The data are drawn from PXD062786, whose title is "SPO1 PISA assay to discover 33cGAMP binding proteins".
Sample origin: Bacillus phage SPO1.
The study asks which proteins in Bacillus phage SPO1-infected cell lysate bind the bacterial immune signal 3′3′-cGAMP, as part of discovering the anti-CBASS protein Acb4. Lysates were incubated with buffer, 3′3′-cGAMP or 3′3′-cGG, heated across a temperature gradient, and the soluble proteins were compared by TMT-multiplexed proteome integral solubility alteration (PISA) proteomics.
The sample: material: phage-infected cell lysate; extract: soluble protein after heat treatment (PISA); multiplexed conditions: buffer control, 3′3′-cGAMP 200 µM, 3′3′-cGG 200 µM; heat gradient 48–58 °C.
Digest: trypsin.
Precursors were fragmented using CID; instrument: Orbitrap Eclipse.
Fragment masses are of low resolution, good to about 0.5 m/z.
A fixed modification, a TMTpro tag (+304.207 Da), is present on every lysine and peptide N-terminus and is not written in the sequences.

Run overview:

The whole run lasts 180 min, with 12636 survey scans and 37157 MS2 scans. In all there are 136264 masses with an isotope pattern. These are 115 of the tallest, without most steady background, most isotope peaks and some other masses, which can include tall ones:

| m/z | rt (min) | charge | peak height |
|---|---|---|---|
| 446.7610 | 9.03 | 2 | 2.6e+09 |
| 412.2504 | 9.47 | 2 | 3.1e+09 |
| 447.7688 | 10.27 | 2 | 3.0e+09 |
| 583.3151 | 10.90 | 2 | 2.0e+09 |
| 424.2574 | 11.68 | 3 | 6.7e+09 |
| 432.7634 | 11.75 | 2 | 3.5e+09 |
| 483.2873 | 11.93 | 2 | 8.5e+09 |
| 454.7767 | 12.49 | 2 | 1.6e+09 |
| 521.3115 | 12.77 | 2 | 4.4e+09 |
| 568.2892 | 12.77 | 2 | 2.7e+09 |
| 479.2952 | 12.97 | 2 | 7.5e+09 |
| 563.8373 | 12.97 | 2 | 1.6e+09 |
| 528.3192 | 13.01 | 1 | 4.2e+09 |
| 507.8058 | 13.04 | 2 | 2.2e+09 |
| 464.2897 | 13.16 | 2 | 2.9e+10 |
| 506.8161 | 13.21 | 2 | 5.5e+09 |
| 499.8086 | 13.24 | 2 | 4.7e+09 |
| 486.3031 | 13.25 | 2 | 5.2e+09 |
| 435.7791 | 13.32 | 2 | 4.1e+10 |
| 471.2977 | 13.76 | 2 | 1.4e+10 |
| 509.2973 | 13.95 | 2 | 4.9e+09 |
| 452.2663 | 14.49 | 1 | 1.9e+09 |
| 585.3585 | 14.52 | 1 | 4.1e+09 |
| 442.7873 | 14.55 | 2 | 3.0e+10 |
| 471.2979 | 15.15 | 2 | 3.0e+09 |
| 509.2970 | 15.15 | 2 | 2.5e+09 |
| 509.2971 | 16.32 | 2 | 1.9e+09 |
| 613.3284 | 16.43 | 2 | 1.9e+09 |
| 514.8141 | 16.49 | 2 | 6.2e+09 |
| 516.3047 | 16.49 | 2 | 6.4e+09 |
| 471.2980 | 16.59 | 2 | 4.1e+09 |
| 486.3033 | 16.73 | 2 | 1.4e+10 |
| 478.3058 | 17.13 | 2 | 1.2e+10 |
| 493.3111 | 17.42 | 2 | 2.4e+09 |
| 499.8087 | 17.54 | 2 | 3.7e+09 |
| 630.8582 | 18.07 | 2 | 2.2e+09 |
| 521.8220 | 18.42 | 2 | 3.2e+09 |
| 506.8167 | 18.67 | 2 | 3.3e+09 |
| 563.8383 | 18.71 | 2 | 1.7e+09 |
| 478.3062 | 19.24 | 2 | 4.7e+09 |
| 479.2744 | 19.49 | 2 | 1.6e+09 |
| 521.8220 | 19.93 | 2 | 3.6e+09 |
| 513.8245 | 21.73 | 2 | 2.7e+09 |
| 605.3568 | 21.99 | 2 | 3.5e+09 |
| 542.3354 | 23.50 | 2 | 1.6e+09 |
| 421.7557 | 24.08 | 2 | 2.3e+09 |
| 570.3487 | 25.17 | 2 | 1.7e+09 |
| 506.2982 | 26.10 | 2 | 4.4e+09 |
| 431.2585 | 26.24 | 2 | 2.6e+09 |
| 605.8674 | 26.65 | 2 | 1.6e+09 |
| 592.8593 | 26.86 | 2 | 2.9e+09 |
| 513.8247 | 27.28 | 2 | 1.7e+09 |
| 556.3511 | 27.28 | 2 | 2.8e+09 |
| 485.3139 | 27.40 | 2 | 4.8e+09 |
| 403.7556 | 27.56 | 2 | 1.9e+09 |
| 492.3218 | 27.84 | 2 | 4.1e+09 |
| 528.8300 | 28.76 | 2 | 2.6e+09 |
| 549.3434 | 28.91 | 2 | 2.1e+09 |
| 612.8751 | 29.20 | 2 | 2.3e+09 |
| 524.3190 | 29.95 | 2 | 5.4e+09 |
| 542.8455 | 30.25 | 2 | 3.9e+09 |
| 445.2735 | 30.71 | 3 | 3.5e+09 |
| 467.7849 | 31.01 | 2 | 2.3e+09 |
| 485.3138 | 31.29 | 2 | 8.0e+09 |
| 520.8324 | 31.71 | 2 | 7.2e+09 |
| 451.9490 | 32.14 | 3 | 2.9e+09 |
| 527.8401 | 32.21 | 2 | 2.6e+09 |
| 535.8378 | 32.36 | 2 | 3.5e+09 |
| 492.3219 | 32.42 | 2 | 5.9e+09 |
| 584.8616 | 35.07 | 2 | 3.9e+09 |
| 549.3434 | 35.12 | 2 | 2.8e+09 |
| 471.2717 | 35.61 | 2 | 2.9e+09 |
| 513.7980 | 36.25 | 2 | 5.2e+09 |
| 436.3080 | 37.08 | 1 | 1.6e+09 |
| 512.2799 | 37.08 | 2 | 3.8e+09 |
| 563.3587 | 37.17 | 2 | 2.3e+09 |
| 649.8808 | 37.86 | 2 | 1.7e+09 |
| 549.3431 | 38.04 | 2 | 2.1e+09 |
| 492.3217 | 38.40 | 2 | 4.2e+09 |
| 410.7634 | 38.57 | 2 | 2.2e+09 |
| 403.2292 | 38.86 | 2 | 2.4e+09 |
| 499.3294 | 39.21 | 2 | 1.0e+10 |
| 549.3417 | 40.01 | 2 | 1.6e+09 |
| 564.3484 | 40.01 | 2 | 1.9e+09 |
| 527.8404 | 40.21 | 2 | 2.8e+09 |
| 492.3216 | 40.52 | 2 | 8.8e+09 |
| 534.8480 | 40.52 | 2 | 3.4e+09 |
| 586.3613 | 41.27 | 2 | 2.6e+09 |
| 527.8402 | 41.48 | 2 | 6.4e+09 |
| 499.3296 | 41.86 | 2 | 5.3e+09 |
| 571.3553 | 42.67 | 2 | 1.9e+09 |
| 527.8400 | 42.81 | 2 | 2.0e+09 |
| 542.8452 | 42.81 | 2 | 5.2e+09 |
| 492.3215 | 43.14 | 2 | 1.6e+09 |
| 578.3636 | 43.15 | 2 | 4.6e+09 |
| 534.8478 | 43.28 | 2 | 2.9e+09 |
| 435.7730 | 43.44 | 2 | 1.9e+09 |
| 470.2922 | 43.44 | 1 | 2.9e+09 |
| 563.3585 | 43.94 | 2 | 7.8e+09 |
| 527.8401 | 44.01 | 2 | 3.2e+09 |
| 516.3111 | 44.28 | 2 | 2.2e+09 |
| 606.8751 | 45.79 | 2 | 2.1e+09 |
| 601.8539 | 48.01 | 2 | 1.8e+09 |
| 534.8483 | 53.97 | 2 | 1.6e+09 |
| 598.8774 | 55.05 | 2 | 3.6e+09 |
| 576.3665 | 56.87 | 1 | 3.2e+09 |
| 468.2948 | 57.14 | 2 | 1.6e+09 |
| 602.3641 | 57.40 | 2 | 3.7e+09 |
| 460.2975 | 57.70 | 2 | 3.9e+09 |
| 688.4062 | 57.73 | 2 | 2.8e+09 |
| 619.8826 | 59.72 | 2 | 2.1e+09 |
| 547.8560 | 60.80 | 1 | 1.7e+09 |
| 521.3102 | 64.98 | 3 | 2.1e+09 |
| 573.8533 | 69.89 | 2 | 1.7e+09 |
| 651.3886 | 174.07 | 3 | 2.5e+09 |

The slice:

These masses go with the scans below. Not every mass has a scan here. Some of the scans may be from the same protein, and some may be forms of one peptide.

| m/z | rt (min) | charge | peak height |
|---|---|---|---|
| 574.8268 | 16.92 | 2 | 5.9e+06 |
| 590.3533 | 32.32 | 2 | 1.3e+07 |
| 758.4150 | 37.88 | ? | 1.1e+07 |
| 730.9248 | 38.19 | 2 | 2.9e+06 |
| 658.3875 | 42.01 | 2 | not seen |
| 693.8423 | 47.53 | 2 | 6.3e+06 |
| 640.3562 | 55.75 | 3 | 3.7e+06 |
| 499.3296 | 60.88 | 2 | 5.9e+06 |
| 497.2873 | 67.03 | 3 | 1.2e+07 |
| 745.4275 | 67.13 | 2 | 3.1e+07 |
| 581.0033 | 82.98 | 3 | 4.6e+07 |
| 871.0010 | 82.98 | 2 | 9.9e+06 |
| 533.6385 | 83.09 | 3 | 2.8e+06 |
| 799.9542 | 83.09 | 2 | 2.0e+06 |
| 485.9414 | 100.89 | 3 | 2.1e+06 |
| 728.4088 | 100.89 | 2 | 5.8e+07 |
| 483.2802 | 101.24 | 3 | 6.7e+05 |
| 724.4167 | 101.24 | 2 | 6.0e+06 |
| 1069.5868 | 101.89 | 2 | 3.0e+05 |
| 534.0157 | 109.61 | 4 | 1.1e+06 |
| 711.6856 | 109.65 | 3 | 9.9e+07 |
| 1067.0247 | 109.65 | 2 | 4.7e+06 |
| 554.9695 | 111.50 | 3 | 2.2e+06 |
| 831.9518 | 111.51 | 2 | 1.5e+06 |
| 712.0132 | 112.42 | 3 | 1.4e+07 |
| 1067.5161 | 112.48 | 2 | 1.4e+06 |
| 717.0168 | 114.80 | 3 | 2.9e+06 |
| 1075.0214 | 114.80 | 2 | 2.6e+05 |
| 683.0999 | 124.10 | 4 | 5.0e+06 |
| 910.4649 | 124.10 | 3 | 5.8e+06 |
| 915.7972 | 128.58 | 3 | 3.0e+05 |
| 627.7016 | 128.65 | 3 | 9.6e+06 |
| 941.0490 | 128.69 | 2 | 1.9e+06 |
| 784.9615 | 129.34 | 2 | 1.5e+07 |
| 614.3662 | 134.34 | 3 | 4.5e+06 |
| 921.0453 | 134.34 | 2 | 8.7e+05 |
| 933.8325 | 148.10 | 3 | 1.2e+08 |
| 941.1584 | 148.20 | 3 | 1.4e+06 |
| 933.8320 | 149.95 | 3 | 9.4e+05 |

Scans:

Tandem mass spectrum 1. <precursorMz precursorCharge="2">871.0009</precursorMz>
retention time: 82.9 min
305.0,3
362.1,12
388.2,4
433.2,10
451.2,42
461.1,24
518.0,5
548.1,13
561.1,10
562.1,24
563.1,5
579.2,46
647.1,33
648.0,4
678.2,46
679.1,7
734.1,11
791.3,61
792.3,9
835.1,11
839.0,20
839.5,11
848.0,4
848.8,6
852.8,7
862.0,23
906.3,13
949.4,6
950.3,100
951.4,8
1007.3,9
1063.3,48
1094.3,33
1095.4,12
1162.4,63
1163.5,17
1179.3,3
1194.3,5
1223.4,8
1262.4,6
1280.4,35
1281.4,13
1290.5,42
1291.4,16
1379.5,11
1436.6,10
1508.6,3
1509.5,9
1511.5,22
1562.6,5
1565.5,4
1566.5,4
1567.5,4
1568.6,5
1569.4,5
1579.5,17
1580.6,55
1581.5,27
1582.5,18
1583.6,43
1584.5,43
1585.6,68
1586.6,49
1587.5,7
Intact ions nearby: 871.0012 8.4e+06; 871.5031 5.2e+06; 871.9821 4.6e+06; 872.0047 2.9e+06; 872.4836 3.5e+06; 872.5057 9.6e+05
Interpreted peaks:
y1 +K: 451.2
y2 +Q: 579.2
y3 +V: 678.2
y4 +I: 791.3
y5 +D: 906.3
y6 +T: 1007.3
y7 +S: 1094.3
y7^2+: 548.1
y8 +E: 1223.4
y9 +G: 1280.4
y10 +V: 1379.5
b1 +G: 362.1
b2 +V: 461.1
b3 +G: 518.0
b4 +E: 647.1
b5 +S: 734.1
b6 +T: 835.1
b7 +D: 950.3
b8 +I: 1063.3
b9 +V: 1162.4
b10 +Q: 1290.5
y2-H2O: 561.1
y2-NH3: 562.1
a2 or y1-H2O: 433.2
precursor-H2O^2+: 862.0
y2-NH3 iso1: 563.1
b4 iso1: 648.0
y3 iso1: 679.1
y4 iso1: 792.3
b7 iso1: 951.4
y7 iso1: 1095.4
b9 iso1: 1163.5
y9 iso1: 1281.4
b10 iso1: 1291.4
Sequence: GVGESTDIVQK
Certainty: 99%

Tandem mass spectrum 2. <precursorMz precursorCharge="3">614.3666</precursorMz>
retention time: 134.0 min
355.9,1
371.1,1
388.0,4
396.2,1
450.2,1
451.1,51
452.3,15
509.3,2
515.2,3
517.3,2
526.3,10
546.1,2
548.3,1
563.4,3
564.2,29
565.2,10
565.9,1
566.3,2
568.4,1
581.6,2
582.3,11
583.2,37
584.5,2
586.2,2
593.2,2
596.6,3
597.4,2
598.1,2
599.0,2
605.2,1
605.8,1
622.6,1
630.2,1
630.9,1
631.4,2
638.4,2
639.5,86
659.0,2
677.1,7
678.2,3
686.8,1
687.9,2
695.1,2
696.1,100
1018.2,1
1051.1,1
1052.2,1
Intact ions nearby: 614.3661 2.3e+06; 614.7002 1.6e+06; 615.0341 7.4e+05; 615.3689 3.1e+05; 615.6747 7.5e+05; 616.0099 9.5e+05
Interpreted peaks:
y1 +K: 451.1
y2 +L: 564.2
y3 +L: 677.1
b7^2+: 526.3
b8^2+ +L: 583.2
b9^2+ +L: 639.5
b10^2+ +L: 696.1
y1 iso1: 452.3
y2 iso1: 565.2
y3 iso1: 678.2
Sequence: VSDTTNELLLK
Certainty: 99%

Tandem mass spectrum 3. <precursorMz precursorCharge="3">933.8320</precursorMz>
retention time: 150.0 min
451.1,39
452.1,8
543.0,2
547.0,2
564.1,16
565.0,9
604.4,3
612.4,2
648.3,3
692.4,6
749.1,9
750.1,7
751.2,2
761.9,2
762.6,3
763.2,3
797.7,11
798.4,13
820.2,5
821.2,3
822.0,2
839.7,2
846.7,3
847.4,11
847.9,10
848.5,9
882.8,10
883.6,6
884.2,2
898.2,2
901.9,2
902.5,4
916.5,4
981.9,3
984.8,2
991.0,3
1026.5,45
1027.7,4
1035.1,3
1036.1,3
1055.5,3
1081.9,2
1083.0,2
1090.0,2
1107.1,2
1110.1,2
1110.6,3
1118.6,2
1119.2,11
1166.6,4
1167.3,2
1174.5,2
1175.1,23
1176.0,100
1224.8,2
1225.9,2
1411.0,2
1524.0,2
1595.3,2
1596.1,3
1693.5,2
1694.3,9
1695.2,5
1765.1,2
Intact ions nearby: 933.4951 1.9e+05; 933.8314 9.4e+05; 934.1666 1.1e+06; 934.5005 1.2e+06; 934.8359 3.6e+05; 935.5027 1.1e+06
Interpreted peaks:
y1 +K: 451.1
y2 +I: 564.1
y3 +Q: 692.4
y4 +G: 749.1
y5 +A: 820.2
y20^2+: 1176.0
b13^2+: 797.7
b14 +V: 1693.5
b14^2+: 847.4
b15^2+ +A: 882.8
b18^2+ +TNA: 1026.5
b21^2+ +GQI: 1175.1
y1 iso1: 452.1
Sequence: SGETEDSTIADIAVATNAGQIK
Certainty: 99%

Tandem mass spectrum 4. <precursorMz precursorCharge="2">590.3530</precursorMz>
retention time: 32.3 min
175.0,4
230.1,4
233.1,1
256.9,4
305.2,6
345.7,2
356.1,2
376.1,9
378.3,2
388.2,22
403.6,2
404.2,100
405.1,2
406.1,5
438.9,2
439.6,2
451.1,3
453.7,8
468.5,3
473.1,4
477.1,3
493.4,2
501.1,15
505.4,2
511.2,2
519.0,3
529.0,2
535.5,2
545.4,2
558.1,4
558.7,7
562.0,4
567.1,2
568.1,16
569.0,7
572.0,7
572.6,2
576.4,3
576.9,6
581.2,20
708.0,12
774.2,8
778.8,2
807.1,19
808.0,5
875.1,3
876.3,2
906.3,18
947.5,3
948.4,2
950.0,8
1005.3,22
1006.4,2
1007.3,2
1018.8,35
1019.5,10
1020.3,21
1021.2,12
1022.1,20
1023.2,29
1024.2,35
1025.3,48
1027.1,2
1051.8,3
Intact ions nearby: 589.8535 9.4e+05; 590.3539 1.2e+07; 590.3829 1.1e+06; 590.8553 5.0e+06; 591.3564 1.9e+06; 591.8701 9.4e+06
Interpreted peaks:
y1 +R: 175.0
y7: 774.2
b1 +T: 406.1
b4 +STN: 708.0
b6 +VV: 906.3
b7 +V: 1005.3
y2-NH3: 256.9
y3-NH3: 356.1
y5-H2O: 568.1
precursor-H2O^2+: 581.2
y5-H2O iso1: 569.0
b7 iso1: 1006.4
Sequence: TSTNVVVR
Certainty: 65%
Source protein: Gp19.1 (19.1, B6V2R2), if the peptide is right

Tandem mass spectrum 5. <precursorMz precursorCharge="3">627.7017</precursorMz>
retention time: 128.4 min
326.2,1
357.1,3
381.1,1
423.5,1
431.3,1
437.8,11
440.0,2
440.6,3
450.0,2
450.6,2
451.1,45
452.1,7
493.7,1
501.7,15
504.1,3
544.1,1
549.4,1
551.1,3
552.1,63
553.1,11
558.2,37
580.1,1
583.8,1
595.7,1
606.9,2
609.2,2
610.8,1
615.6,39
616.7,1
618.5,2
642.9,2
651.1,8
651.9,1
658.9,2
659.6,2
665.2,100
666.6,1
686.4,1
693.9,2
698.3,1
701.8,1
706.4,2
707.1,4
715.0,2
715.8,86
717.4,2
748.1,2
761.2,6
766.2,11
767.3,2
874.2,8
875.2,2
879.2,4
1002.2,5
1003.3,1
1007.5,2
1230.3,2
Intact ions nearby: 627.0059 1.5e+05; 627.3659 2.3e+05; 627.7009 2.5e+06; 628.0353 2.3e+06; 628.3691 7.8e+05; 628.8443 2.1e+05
Interpreted peaks:
y1 +K: 451.1
y2 +T: 552.1
y3 +V: 651.1
y4 +D: 766.2
y5 +I: 879.2
y5^2+: 440.6
y6 +Q: 1007.5
y6^2+: 504.1
b4: 761.2
b5 +I: 874.2
b5^2+: 437.8
b6 +Q: 1002.2
b6^2+: 501.7
b7^2+ +I: 558.2
b8^2+ +D: 615.6
b9^2+ +V: 665.2
b10^2+ +T: 715.8
y1 iso1: 452.1
y2 iso1: 553.1
y4 iso1: 767.3
b5 iso1: 875.2
b6 iso1: 1003.3
Sequence: DINNIQIDVTK
Certainty: 99%
Source protein: Gp19.1 (19.1, B6V2R2)

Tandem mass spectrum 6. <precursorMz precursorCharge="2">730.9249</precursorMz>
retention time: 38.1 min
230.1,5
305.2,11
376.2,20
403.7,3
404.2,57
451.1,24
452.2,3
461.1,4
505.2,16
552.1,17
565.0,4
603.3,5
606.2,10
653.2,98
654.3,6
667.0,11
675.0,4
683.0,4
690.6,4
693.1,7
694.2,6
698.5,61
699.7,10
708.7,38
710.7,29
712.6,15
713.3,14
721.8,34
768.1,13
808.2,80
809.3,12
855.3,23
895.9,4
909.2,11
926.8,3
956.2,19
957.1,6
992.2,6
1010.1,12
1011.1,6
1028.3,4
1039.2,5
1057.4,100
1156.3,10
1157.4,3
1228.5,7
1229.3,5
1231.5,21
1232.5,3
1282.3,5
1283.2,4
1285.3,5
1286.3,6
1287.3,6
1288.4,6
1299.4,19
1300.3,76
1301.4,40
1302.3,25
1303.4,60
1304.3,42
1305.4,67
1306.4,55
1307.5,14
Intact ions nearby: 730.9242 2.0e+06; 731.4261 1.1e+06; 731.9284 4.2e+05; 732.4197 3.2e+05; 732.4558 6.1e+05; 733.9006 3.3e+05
Interpreted peaks:
y1 +K: 451.1
y2 +T: 552.1
y3 +T: 653.2
y4 +D: 768.1
y5 +S: 855.3
y6 +T: 956.2
y7 +T: 1057.4
b1 +V: 404.2
b2 +T: 505.2
b3 +T: 606.2
b4 +S: 693.1
b5 +D: 808.2
b6 +T: 909.2
b7 +T: 1010.1
y7-H2O: 1039.2
b7-H2O: 992.2
a1: 376.2
precursor-H2O^2+: 721.8
y1 iso1: 452.2
y3 iso1: 654.3
b5 iso1: 809.3
y6 iso1: 957.1
b7 iso1: 1011.1
Sequence: VTTSDTTK
Certainty: 99%
Source protein: Gp19.1 (19.1, B6V2R2)

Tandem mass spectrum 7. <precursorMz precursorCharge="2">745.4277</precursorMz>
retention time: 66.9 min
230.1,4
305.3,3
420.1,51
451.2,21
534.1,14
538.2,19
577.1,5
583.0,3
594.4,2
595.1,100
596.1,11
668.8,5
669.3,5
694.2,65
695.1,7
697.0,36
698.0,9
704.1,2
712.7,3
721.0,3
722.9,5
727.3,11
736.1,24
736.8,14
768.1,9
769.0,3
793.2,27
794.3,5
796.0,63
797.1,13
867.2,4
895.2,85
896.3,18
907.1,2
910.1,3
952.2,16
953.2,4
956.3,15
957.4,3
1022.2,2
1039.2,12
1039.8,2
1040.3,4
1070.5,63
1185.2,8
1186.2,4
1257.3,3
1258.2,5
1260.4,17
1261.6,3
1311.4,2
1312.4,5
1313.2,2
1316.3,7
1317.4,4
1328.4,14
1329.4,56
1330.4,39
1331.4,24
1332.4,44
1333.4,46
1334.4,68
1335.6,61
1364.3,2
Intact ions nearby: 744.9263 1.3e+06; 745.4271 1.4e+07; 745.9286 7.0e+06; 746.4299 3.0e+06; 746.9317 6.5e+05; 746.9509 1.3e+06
Interpreted peaks:
y1 +K: 451.2
y2 +S: 538.2
y3 +G: 595.1
y4 +V: 694.2
y5 +V: 793.2
y6 +Y: 956.3
y7 +N: 1070.5
b1 +D: 420.1
b2 +N: 534.1
b3 +Y: 697.0
b4 +V: 796.0
b5 +V: 895.2
b6 +G: 952.2
b7 +S: 1039.2
y3-H2O: 577.1
b7-NH3: 1022.2
a4: 768.1
a5: 867.2
precursor-H2O^2+: 736.1
y3 iso1: 596.1
y4 iso1: 695.1
b3 iso1: 698.0
y5 iso1: 794.3
b4 iso1: 797.1
b5 iso1: 896.3
b6 iso1: 953.2
y6 iso1: 957.4
Sequence: DNYVVGSK
Certainty: 99%
Source protein: Gp19.1 (19.1, B6V2R2)

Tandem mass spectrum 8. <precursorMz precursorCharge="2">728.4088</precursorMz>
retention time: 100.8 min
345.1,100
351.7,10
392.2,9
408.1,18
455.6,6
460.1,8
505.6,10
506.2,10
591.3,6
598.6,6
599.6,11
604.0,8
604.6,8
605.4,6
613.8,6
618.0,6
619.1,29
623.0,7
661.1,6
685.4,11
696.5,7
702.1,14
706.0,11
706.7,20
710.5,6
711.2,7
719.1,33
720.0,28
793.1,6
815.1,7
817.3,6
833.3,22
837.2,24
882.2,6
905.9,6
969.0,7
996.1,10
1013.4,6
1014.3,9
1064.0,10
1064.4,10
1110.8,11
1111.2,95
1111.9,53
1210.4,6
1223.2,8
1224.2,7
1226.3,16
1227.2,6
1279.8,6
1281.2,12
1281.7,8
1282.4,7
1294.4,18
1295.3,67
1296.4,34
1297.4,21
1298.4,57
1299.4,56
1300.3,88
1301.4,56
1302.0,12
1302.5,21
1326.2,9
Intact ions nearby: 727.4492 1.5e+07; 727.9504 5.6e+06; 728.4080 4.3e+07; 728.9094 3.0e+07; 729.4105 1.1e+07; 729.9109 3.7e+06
Interpreted peaks:
y3 +VAR: 345.1
y4 +D: 460.1
y5 +Y: 623.0
y7 +TI: 837.2
y9 +NI: 1064.4
b1 +S: 392.2
b2 +N: 506.2
b3 +I: 619.1
b5 +TI: 833.3
b6 +Y: 996.1
b7 +D: 1111.2
b8 +V: 1210.4
b9 +A: 1281.7
b4-H2O: 702.1
a3: 591.3
precursor-H2O^2+: 719.1
Sequence: SNITIYDVAR
Certainty: 99%

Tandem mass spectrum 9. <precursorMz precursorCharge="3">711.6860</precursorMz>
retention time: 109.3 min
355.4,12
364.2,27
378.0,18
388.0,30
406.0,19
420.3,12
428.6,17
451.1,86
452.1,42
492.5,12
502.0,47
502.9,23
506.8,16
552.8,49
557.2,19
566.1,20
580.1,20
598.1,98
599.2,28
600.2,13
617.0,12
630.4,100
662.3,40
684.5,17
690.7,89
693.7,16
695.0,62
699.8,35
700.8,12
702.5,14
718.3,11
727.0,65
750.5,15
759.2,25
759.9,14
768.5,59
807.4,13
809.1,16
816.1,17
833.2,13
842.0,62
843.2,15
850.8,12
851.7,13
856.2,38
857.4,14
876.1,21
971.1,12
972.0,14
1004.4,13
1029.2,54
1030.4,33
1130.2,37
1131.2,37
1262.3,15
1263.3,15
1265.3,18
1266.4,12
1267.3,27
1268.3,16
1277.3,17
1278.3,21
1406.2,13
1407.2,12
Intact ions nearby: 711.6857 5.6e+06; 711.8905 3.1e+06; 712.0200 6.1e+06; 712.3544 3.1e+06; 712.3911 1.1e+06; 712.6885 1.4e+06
Interpreted peaks:
y1 +K: 451.1
y2 +M(+15.99): 598.1
y3 +E: 727.0
y3^2+: 364.2
y4 +E: 856.2
y4^2+: 428.6
y5^2+ +F: 502.0
y6^2+ +T: 552.8
y7 +Y: 1267.3
y8^2+ +G: 662.3
b2 +FQ: 580.1
b4 +DN: 809.1
b6 +GY: 1029.2
b7 +T: 1130.2
b8 +F: 1277.3
b10^2+ +EE: 768.5
b11^2+ +M(+15.99): 842.0
b10-H2O^2+: 759.2
b3 or b9-H2O^2+: 695.0
y2 iso1: 599.2
b6 iso1: 1030.4
y7 iso1: 1268.3
Sequence: FQDNGYTFEEM(+15.99)K
Certainty: 99%

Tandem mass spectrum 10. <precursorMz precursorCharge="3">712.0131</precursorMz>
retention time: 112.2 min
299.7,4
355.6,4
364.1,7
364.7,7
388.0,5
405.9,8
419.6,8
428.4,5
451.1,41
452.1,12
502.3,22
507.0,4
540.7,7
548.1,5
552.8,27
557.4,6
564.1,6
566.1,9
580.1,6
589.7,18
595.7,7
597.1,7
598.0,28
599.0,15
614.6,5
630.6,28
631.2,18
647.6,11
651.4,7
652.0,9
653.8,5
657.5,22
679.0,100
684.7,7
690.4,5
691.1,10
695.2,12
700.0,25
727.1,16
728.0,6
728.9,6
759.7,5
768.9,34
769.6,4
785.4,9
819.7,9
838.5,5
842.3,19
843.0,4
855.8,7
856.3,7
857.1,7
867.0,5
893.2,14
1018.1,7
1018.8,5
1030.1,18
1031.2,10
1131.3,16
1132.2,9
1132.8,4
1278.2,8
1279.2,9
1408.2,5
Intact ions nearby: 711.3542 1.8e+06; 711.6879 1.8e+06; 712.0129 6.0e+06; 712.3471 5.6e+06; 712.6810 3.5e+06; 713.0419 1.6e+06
Compared with scan 9, the neutral mass is about 0.98 Da heavier. The peaks in common include that scan's y1, y2, y3, y3^2+, y4, y4^2+, y5^2+ and y6^2+.
Interpreted peaks:
y1 +K: 451.1
y2 +M(+15.99): 598.0
y2^2+: 299.7
y3 +E: 727.1
y3^2+: 364.1
y4 +E: 856.3
y4^2+: 428.4
y5^2+ +F: 502.3
y6^2+ +T: 552.8
b2 +FQ: 580.1
b7: 1131.3
b7^2+: 566.1
b10^2+ +FEE: 768.9
b11^2+ +M(+15.99): 842.3
b8-H2O^2+: 630.6
b10-H2O^2+: 759.7
b3 or b9-H2O^2+: 695.2
y3 iso1: 728.0
b7 iso1: 1132.2
Sequence: FQDN(+0.98)GYTFEEM(+15.99)K
Certainty: 95%

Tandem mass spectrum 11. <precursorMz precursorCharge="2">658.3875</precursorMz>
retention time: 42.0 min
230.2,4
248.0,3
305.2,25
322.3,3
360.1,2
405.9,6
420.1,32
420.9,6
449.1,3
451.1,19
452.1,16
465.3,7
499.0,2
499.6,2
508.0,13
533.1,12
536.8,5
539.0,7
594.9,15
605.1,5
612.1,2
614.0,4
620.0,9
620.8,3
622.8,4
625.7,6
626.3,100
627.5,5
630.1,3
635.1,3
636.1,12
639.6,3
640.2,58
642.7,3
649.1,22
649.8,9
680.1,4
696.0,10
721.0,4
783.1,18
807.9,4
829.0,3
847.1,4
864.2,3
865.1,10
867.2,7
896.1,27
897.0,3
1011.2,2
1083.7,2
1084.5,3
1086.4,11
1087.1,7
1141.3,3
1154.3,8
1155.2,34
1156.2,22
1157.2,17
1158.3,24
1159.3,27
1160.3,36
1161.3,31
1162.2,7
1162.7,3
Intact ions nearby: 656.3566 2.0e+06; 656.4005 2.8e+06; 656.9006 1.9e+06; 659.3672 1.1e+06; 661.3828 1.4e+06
Interpreted peaks:
y1 +K: 451.1
y2 +G: 508.0
y4 +TS: 696.0
y5 +S: 783.1
y6 +I: 896.1
b1 +D: 420.1
b2 +I: 533.1
b3 +S: 620.0
b4 +T: 721.0
b6 +SG: 865.1
b6-H2O: 847.1
precursor-H2O^2+: 649.1
b1 iso1: 420.9
b3 iso1: 620.8
y6 iso1: 897.0
Sequence: DISTSGK
Certainty: 98%

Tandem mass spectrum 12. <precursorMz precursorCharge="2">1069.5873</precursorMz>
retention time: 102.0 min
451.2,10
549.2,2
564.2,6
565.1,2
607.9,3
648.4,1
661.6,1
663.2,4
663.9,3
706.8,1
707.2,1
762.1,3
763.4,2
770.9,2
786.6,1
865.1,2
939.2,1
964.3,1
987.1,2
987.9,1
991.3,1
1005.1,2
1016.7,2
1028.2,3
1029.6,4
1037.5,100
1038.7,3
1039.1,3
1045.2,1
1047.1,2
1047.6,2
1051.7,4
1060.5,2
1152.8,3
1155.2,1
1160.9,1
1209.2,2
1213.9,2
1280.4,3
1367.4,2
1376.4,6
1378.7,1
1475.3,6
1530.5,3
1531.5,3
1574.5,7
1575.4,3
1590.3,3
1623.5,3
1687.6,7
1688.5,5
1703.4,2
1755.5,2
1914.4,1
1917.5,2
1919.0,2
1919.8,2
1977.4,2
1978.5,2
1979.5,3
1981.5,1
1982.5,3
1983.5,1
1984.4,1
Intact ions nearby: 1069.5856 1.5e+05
Interpreted peaks:
y1 +K: 451.2
y2 +I: 564.2
y3 +V: 663.2
y4 +V: 762.1
y6 +SD: 964.3
y9 +QST: 1280.4
y11 +YS: 1530.5
b3 +M(+15.99)GV: 607.9
b10: 1376.4
b11 +V: 1475.3
b12 +V: 1574.5
b13 +I: 1687.6
y2 iso1: 565.1
y11 iso1: 1531.5
b12 iso1: 1575.4
b13 iso1: 1688.5
Sequence: M(+15.99)GVYSQSTSDVVIK
Certainty: 99%
Source protein: Gp19.1 (19.1, B6V2R2)

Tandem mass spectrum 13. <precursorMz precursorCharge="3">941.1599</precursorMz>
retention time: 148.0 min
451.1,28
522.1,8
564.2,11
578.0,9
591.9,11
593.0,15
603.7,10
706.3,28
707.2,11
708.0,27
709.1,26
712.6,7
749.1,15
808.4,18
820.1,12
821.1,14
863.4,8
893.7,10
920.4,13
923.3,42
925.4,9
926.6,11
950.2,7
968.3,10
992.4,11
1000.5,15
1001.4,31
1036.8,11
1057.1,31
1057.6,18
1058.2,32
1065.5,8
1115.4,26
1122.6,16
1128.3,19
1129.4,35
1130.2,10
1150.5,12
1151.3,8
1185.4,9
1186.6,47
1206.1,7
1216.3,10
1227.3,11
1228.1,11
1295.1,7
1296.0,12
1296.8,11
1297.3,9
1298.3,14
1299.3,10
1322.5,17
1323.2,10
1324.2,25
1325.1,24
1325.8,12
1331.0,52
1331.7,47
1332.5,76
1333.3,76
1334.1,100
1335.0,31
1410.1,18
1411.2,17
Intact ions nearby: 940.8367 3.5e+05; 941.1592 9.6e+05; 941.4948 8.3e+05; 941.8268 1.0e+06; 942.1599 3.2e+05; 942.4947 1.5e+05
Interpreted peaks: none
Sequence: not identified

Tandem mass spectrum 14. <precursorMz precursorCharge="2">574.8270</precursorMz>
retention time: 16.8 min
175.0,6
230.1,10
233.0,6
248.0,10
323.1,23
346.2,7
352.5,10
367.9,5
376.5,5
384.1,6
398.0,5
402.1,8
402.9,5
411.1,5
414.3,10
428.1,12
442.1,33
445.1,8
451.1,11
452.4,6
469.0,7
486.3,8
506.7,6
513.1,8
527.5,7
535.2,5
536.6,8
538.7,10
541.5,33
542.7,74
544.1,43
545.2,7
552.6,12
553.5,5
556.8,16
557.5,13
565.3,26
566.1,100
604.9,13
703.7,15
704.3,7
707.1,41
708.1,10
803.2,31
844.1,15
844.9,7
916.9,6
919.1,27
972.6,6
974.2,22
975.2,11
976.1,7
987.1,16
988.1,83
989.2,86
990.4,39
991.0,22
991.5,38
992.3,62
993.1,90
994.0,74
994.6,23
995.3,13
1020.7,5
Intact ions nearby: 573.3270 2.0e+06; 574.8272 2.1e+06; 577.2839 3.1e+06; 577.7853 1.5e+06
Interpreted peaks:
y4: 445.1
y5 +V: 544.1
y6 +Y: 707.1
b1 +H: 442.1
b3 +YV: 704.3
b4 +V: 803.2
b6 +GN: 974.2
y5 iso1: 545.2
y6 iso1: 708.1
b6 iso1: 975.2
Sequence: HYVVGNR
Certainty: 95%
Source protein: Gp19.1 (19.1, B6V2R2)

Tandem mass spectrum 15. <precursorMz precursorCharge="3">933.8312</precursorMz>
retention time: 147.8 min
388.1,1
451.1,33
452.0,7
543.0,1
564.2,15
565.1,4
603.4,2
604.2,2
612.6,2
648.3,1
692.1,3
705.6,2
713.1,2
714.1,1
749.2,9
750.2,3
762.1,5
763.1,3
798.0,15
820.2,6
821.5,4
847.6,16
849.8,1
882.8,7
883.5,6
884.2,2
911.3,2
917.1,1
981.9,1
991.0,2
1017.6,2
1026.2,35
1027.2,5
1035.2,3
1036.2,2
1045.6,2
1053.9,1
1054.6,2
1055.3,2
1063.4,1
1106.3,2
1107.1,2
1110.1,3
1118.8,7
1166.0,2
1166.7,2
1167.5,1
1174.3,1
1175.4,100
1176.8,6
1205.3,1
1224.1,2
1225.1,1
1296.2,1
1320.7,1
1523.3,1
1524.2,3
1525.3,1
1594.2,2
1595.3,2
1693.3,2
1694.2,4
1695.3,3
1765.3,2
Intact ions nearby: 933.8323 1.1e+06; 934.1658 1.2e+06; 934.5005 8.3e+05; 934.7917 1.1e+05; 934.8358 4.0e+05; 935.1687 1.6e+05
The same precursor as scan 3, but 2 min earlier. Recurring here: that scan's b15^2+, b18^2+, b21^2+, y1, y2, y3, y4 and y5.
Interpreted peaks:
y1 +K: 451.1
y2 +I: 564.2
y3 +Q: 692.1
y4 +G: 749.2
y5 +A: 820.2
y7 +TN: 1035.2
y8 +A: 1106.3
b12^2+: 762.1
b13^2+ +A: 798.0
b14^2+ +V: 847.6
b15^2+ +A: 882.8
b18^2+ +TNA: 1026.2
b19^2+ +G: 1054.6
b21^2+ +QI: 1175.4
y1 iso1: 452.0
y2 iso1: 565.1
y4 iso1: 750.2
y7 iso1: 1036.2
y8 iso1: 1107.1
Sequence: SGETEDSTIADIAVATNAGQIK
Certainty: 90%

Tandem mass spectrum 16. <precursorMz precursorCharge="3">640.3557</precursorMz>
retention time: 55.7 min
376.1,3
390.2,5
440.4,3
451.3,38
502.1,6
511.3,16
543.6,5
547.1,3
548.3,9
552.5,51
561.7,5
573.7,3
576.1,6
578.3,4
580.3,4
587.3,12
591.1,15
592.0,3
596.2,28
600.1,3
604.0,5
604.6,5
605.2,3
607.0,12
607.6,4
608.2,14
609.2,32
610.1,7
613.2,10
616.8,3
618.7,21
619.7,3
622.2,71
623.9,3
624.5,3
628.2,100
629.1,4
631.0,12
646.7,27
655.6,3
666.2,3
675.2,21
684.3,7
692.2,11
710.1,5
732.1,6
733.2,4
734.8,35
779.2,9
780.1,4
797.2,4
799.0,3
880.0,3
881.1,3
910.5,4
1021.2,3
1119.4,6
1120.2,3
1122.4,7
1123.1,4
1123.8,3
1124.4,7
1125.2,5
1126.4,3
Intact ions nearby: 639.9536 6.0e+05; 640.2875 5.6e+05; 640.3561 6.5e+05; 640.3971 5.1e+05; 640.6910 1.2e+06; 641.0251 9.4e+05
Interpreted peaks:
y1 +K: 451.3
y2 +T: 552.5
y3 +G: 609.2
y9^2+: 608.2
b7^2+: 511.3
b12^2+: 734.8
y8-H2O^2+: 548.3
b3-NH3: 587.3
b9-H2O^2+: 596.2
b10-H2O^2+: 646.7
b11-H2O^2+: 675.2
y3 iso1: 610.1
Sequence: N(+0.98)AITTNTTSTGTK
Certainty: 80%
Other candidates: NAITTN(+0.98)TTSTGTK (15%)
Localization is not certain.
Source protein: Gp19.1 (19.1, B6V2R2)

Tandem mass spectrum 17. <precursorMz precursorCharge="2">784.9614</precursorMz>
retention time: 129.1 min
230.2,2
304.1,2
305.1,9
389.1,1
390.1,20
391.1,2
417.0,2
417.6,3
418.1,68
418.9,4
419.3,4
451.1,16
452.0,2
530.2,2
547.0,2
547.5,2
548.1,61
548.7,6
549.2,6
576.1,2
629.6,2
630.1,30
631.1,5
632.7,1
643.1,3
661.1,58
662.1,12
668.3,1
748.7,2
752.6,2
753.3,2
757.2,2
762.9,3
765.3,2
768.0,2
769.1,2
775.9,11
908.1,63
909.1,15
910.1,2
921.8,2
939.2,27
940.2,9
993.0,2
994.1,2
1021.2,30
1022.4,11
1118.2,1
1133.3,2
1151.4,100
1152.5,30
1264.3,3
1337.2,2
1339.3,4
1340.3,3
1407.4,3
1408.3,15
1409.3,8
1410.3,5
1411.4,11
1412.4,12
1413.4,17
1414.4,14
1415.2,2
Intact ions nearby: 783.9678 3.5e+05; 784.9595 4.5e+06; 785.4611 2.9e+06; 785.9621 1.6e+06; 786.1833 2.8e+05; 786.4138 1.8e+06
Interpreted peaks:
y1 +K: 451.1
y2 +P: 548.1
y3 +L: 661.1
y5 +YD: 939.2
y7 +PD: 1151.4
y7^2+: 576.1
b1 +L: 418.1
b3 +PD: 630.1
b5 +YD: 908.1
b6 +L: 1021.2
y2-H2O: 530.2
y3-H2O: 643.1
a1: 390.1
precursor-H2O^2+: 775.9
y1 iso1: 452.0
b3 iso1: 631.1
y3 iso1: 662.1
b5 iso1: 909.1
y5 iso1: 940.2
b6 iso1: 1022.4
y7 iso1: 1152.5
Sequence: LPDYDLPK
Certainty: 99%

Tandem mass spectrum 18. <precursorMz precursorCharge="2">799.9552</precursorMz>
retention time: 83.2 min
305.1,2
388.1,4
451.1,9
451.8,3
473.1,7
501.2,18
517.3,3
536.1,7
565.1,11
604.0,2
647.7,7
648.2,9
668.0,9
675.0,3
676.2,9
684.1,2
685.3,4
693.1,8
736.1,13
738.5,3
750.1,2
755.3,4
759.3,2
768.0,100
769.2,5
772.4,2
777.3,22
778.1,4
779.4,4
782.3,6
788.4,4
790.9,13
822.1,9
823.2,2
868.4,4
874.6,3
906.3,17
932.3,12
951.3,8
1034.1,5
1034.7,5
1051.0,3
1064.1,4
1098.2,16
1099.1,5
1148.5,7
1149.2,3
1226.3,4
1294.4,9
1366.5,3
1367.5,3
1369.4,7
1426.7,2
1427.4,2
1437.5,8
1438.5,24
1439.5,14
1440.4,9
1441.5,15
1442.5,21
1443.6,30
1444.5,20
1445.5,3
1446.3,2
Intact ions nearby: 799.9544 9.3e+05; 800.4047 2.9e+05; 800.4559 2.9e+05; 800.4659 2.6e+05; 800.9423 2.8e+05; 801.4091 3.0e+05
Interpreted peaks:
y1 +K: 451.1
y2 +N: 565.1
y3 +Q: 693.1
y5 +EE: 951.3
y6 +F: 1098.2
b2 +PV: 501.2
b3 +F: 648.2
b4 +E: 777.3
b5 +E: 906.3
b7 +QN: 1148.5
y3-NH3: 676.2
b4-H2O: 759.3
a2: 473.1
precursor-H2O^2+: 790.9
b4 iso1: 778.1
y6 iso1: 1099.1
Sequence: PVFEEQNK
Certainty: 99%

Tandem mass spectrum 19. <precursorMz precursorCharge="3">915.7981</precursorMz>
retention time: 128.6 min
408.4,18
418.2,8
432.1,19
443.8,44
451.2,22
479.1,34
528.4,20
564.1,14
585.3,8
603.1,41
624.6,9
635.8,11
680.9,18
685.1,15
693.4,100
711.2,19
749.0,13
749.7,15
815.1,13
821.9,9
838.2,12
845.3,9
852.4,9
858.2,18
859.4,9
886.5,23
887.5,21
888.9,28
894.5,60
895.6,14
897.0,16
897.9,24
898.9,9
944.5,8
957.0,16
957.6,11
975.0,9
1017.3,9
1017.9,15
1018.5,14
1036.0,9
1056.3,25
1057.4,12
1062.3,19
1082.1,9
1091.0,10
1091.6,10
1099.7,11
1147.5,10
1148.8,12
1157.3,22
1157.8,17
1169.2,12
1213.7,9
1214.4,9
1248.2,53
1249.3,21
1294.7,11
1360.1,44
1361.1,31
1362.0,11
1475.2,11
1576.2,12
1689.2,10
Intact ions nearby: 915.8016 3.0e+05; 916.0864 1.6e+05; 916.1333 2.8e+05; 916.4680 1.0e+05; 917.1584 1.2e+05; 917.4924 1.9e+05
Interpreted peaks:
y4: 432.1
y7 +M(+31.99)QD: 838.2
y8 +H: 975.0
y9 +S: 1062.3
y11 +GE: 1248.2
y11^2+: 624.6
y15^2+: 845.3
y16^2+ +V: 894.5
b1 +L: 418.2
b3 +AN: 603.1
b5 +PD: 815.1
b6^2+ +A: 443.8
b7^2+ +A: 479.1
b8 +V: 1056.3
b11^2+ +ITN: 693.4
b12^2+ +I: 749.7
b17^2+: 1036.0
b18^2+ +Q: 1099.7
b19^2+ +D: 1157.3
b20^2+ +L: 1214.4
b18-H2O^2+: 1091.0
b9^2+ or b3-H2O: 585.3
b8 iso1: 1057.4
y11 iso1: 1249.3
Sequence: LANPDAAVITNIGESHM(+31.99)QDLGSR
Certainty: 90%

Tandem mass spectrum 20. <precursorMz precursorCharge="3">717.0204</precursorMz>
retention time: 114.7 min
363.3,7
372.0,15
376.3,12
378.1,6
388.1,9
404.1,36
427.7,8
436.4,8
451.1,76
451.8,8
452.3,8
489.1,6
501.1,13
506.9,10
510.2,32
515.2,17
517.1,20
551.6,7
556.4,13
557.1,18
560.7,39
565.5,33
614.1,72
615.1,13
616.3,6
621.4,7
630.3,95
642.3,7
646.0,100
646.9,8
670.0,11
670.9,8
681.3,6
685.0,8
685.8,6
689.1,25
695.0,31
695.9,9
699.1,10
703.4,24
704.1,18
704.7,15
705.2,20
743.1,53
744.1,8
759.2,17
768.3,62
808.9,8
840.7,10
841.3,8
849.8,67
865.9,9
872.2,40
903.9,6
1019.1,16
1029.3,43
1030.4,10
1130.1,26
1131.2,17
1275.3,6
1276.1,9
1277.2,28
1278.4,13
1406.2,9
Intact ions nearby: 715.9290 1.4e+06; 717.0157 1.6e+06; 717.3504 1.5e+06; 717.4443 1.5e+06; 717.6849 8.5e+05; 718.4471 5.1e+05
Compared with scan 9, this peptide measures about 16.00 Da heavier. Shared peaks include that scan's b6, b10^2+ and y1. Shifted by that mass, divided by the ion's charge: scan 9's b11^2+ to 849.8, y2 to 614.1, y3 to 743.1, y3^2+ to 372.0, y4 to 872.2.
Interpreted peaks:
y1 +K: 451.1
y2 +M(+31.99): 614.1
y3 +E: 743.1
y3^2+: 372.0
y4 +E: 872.2
y4^2+: 436.4
y5^2+ +F: 510.2
y6^2+ +T: 560.7
y7^2+ +Y: 642.3
b6: 1029.3
b6^2+: 515.2
b7^2+ +T: 565.5
b9^2+ +FE: 704.1
b10^2+ +E: 768.3
b11^2+ +M(+31.99): 849.8
y6-H2O^2+: 551.6
b8-H2O^2+: 630.3
b10-H2O^2+: 759.2
b3 or b9-H2O^2+: 695.0
y2 iso1: 615.1
y3 iso1: 744.1
b6 iso1: 1030.4
Sequence: FQDNGYTFEEM(+31.99)K
Certainty: 90%

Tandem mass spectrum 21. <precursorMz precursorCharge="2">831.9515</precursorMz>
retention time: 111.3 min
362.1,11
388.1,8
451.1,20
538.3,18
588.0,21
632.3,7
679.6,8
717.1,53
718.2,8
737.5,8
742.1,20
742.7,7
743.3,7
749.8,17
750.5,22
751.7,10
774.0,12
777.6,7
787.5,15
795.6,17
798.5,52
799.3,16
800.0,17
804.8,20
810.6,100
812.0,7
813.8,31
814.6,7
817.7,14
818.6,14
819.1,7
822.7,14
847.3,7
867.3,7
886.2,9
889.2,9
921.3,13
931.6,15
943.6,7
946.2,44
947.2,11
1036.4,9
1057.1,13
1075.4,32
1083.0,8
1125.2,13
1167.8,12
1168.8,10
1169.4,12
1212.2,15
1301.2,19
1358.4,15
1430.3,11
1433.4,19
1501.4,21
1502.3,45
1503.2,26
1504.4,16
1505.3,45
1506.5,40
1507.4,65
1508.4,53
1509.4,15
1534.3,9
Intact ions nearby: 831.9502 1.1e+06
Interpreted peaks:
y1 +K: 451.1
y4 +GFS: 742.1
y5 +F: 889.2
y6 +G: 946.2
y7 +E: 1075.4
b1 +G: 362.1
b3 +PE: 588.0
b4 +E: 717.1
b5 +G: 774.0
b6 +F: 921.3
b8 +GF: 1125.2
b9 +S: 1212.2
y2 or y7^2+: 538.3
precursor-H2O^2+: 822.7
b4 iso1: 718.2
y6 iso1: 947.2
Sequence: GPEEGFGFSK
Certainty: 99%

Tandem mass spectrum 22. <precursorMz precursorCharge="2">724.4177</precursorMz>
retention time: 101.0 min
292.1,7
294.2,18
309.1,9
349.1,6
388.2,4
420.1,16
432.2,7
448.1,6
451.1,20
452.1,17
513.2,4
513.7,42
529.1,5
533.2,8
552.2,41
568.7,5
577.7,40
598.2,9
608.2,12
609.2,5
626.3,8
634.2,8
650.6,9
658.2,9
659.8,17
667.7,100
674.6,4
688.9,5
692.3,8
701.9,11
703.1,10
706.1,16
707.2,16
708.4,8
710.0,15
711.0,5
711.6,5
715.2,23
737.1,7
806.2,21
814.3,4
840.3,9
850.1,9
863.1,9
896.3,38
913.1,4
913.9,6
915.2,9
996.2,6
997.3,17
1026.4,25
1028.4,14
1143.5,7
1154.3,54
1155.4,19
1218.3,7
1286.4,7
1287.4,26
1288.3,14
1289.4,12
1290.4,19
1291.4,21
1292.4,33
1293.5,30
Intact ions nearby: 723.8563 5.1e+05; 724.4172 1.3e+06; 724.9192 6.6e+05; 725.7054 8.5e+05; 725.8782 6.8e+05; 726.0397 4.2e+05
Interpreted peaks:
y1 +K: 451.1
y2 +T: 552.2
y4 +FD: 814.3
y5 +T: 915.2
y6 +I: 1028.4
b1 +D: 420.1
b2 +I: 533.2
b3 +T: 634.2
b5 +FD: 896.3
b6 +T: 997.3
precursor-H2O^2+: 715.2
Sequence: DITFDTK
Certainty: 99%

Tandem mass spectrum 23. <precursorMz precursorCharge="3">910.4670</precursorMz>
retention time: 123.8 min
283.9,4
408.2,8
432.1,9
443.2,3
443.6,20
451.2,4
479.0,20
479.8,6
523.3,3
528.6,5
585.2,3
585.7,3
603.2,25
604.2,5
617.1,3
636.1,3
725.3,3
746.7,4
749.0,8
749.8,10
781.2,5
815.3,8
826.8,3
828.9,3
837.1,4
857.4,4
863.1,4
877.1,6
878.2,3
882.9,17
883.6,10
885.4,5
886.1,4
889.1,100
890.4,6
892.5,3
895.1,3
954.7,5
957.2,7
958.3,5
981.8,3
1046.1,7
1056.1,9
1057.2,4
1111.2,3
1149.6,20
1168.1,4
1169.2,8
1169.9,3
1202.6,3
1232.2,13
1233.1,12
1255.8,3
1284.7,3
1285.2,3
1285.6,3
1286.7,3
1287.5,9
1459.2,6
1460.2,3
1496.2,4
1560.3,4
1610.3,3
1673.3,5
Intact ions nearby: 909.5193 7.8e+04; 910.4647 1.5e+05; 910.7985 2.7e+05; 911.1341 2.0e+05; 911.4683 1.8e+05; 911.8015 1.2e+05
Compared with scan 19, this peptide measures about 15.99 Da lighter. Shared peaks include that scan's b3, b5, b6^2+, b7^2+, b8, b12^2+ and y4. Shifted by that mass, divided by the ion's charge: scan 19's b19^2+ to 1149.6, y9 to 1046.1, y11 to 1232.2, y15^2+ to 837.1.
Interpreted peaks:
y4: 432.1
y9: 1046.1
y11 +GE: 1232.2
y13 +NI: 1459.2
y14 +T: 1560.3
y15^2+ +I: 837.1
b3 +LAN: 603.2
b5 +PD: 815.3
b6 +A: 886.1
b6^2+: 443.6
b7 +A: 957.2
b7^2+: 479.0
b8 +V: 1056.1
b9 +I: 1169.2
b12^2+ +TNI: 749.8
b19^2+: 1149.6
b3 iso1: 604.2
b7 iso1: 958.3
b8 iso1: 1057.2
y11 iso1: 1233.1
y13 iso1: 1460.2
Sequence: LANPDAAVITNIGESHM(+15.99)QDLGSR
Certainty: 99%

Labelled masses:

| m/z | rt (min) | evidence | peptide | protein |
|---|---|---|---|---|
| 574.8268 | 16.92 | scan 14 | HYVVGNR | Gp19.1 (B6V2R2) |
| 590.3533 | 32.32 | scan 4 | TSTNVVVR (uncertain) | Gp19.1 (B6V2R2), if the peptide is right |
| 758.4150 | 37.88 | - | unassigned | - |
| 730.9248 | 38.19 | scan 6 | VTTSDTTK | Gp19.1 (B6V2R2) |
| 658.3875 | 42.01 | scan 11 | DISTSGK | - |
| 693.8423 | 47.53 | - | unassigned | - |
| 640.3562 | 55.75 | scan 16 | N(+0.98)AITTNTTSTGTK (site uncertain) | Gp19.1 (B6V2R2) |
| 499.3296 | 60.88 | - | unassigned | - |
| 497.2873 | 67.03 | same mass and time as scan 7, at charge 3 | DNYVVGSK | Gp19.1 (B6V2R2) |
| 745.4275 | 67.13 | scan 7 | DNYVVGSK | Gp19.1 (B6V2R2) |
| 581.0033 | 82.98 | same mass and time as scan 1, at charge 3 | GVGESTDIVQK | - |
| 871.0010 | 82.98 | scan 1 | GVGESTDIVQK | - |
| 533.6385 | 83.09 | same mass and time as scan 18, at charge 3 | PVFEEQNK | - |
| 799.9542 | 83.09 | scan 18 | PVFEEQNK | - |
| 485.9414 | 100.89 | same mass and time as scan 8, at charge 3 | SNITIYDVAR | - |
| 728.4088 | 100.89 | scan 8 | SNITIYDVAR | - |
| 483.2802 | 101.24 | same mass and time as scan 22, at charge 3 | DITFDTK | - |
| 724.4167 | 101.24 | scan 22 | DITFDTK | - |
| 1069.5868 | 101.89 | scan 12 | M(+15.99)GVYSQSTSDVVIK | Gp19.1 (B6V2R2) |
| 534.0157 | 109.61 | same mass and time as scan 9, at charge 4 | FQDNGYTFEEM(+15.99)K | - |
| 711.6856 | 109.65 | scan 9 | FQDNGYTFEEM(+15.99)K | - |
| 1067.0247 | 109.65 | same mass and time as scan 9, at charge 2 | FQDNGYTFEEM(+15.99)K | - |
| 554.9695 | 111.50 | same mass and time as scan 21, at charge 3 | GPEEGFGFSK | - |
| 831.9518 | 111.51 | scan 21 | GPEEGFGFSK | - |
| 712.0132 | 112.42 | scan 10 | FQDN(+0.98)GYTFEEM(+15.99)K | - |
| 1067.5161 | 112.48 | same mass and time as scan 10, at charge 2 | FQDN(+0.98)GYTFEEM(+15.99)K | - |
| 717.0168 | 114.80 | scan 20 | FQDNGYTFEEM(+31.99)K | - |
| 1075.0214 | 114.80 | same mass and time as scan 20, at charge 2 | FQDNGYTFEEM(+31.99)K | - |
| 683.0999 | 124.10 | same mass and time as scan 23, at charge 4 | LANPDAAVITNIGESHM(+15.99)QDLGSR | - |
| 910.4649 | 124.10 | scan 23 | LANPDAAVITNIGESHM(+15.99)QDLGSR | - |
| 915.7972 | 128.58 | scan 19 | LANPDAAVITNIGESHM(+31.99)QDLGSR | - |
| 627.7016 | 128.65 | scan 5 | DINNIQIDVTK | Gp19.1 (B6V2R2) |
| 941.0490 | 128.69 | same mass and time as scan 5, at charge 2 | DINNIQIDVTK | Gp19.1 (B6V2R2) |
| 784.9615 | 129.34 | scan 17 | LPDYDLPK | - |
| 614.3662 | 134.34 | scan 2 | VSDTTNELLLK | - |
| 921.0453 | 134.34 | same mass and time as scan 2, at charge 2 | VSDTTNELLLK | - |
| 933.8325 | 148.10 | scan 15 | SGETEDSTIADIAVATNAGQIK | - |
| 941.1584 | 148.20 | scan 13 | unassigned | - |
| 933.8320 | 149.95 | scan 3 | SGETEDSTIADIAVATNAGQIK | - |

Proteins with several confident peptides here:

- Scans 5, 6, 7, 12, 14 and 16: 6 peptides of Gp19.1 (19.1, B6V2R2). These scans cover residues 10-20, 252-259, 380-387, 412-425, 520-526 and 564-576 of its 601 residues. Scan 4 may belong here too.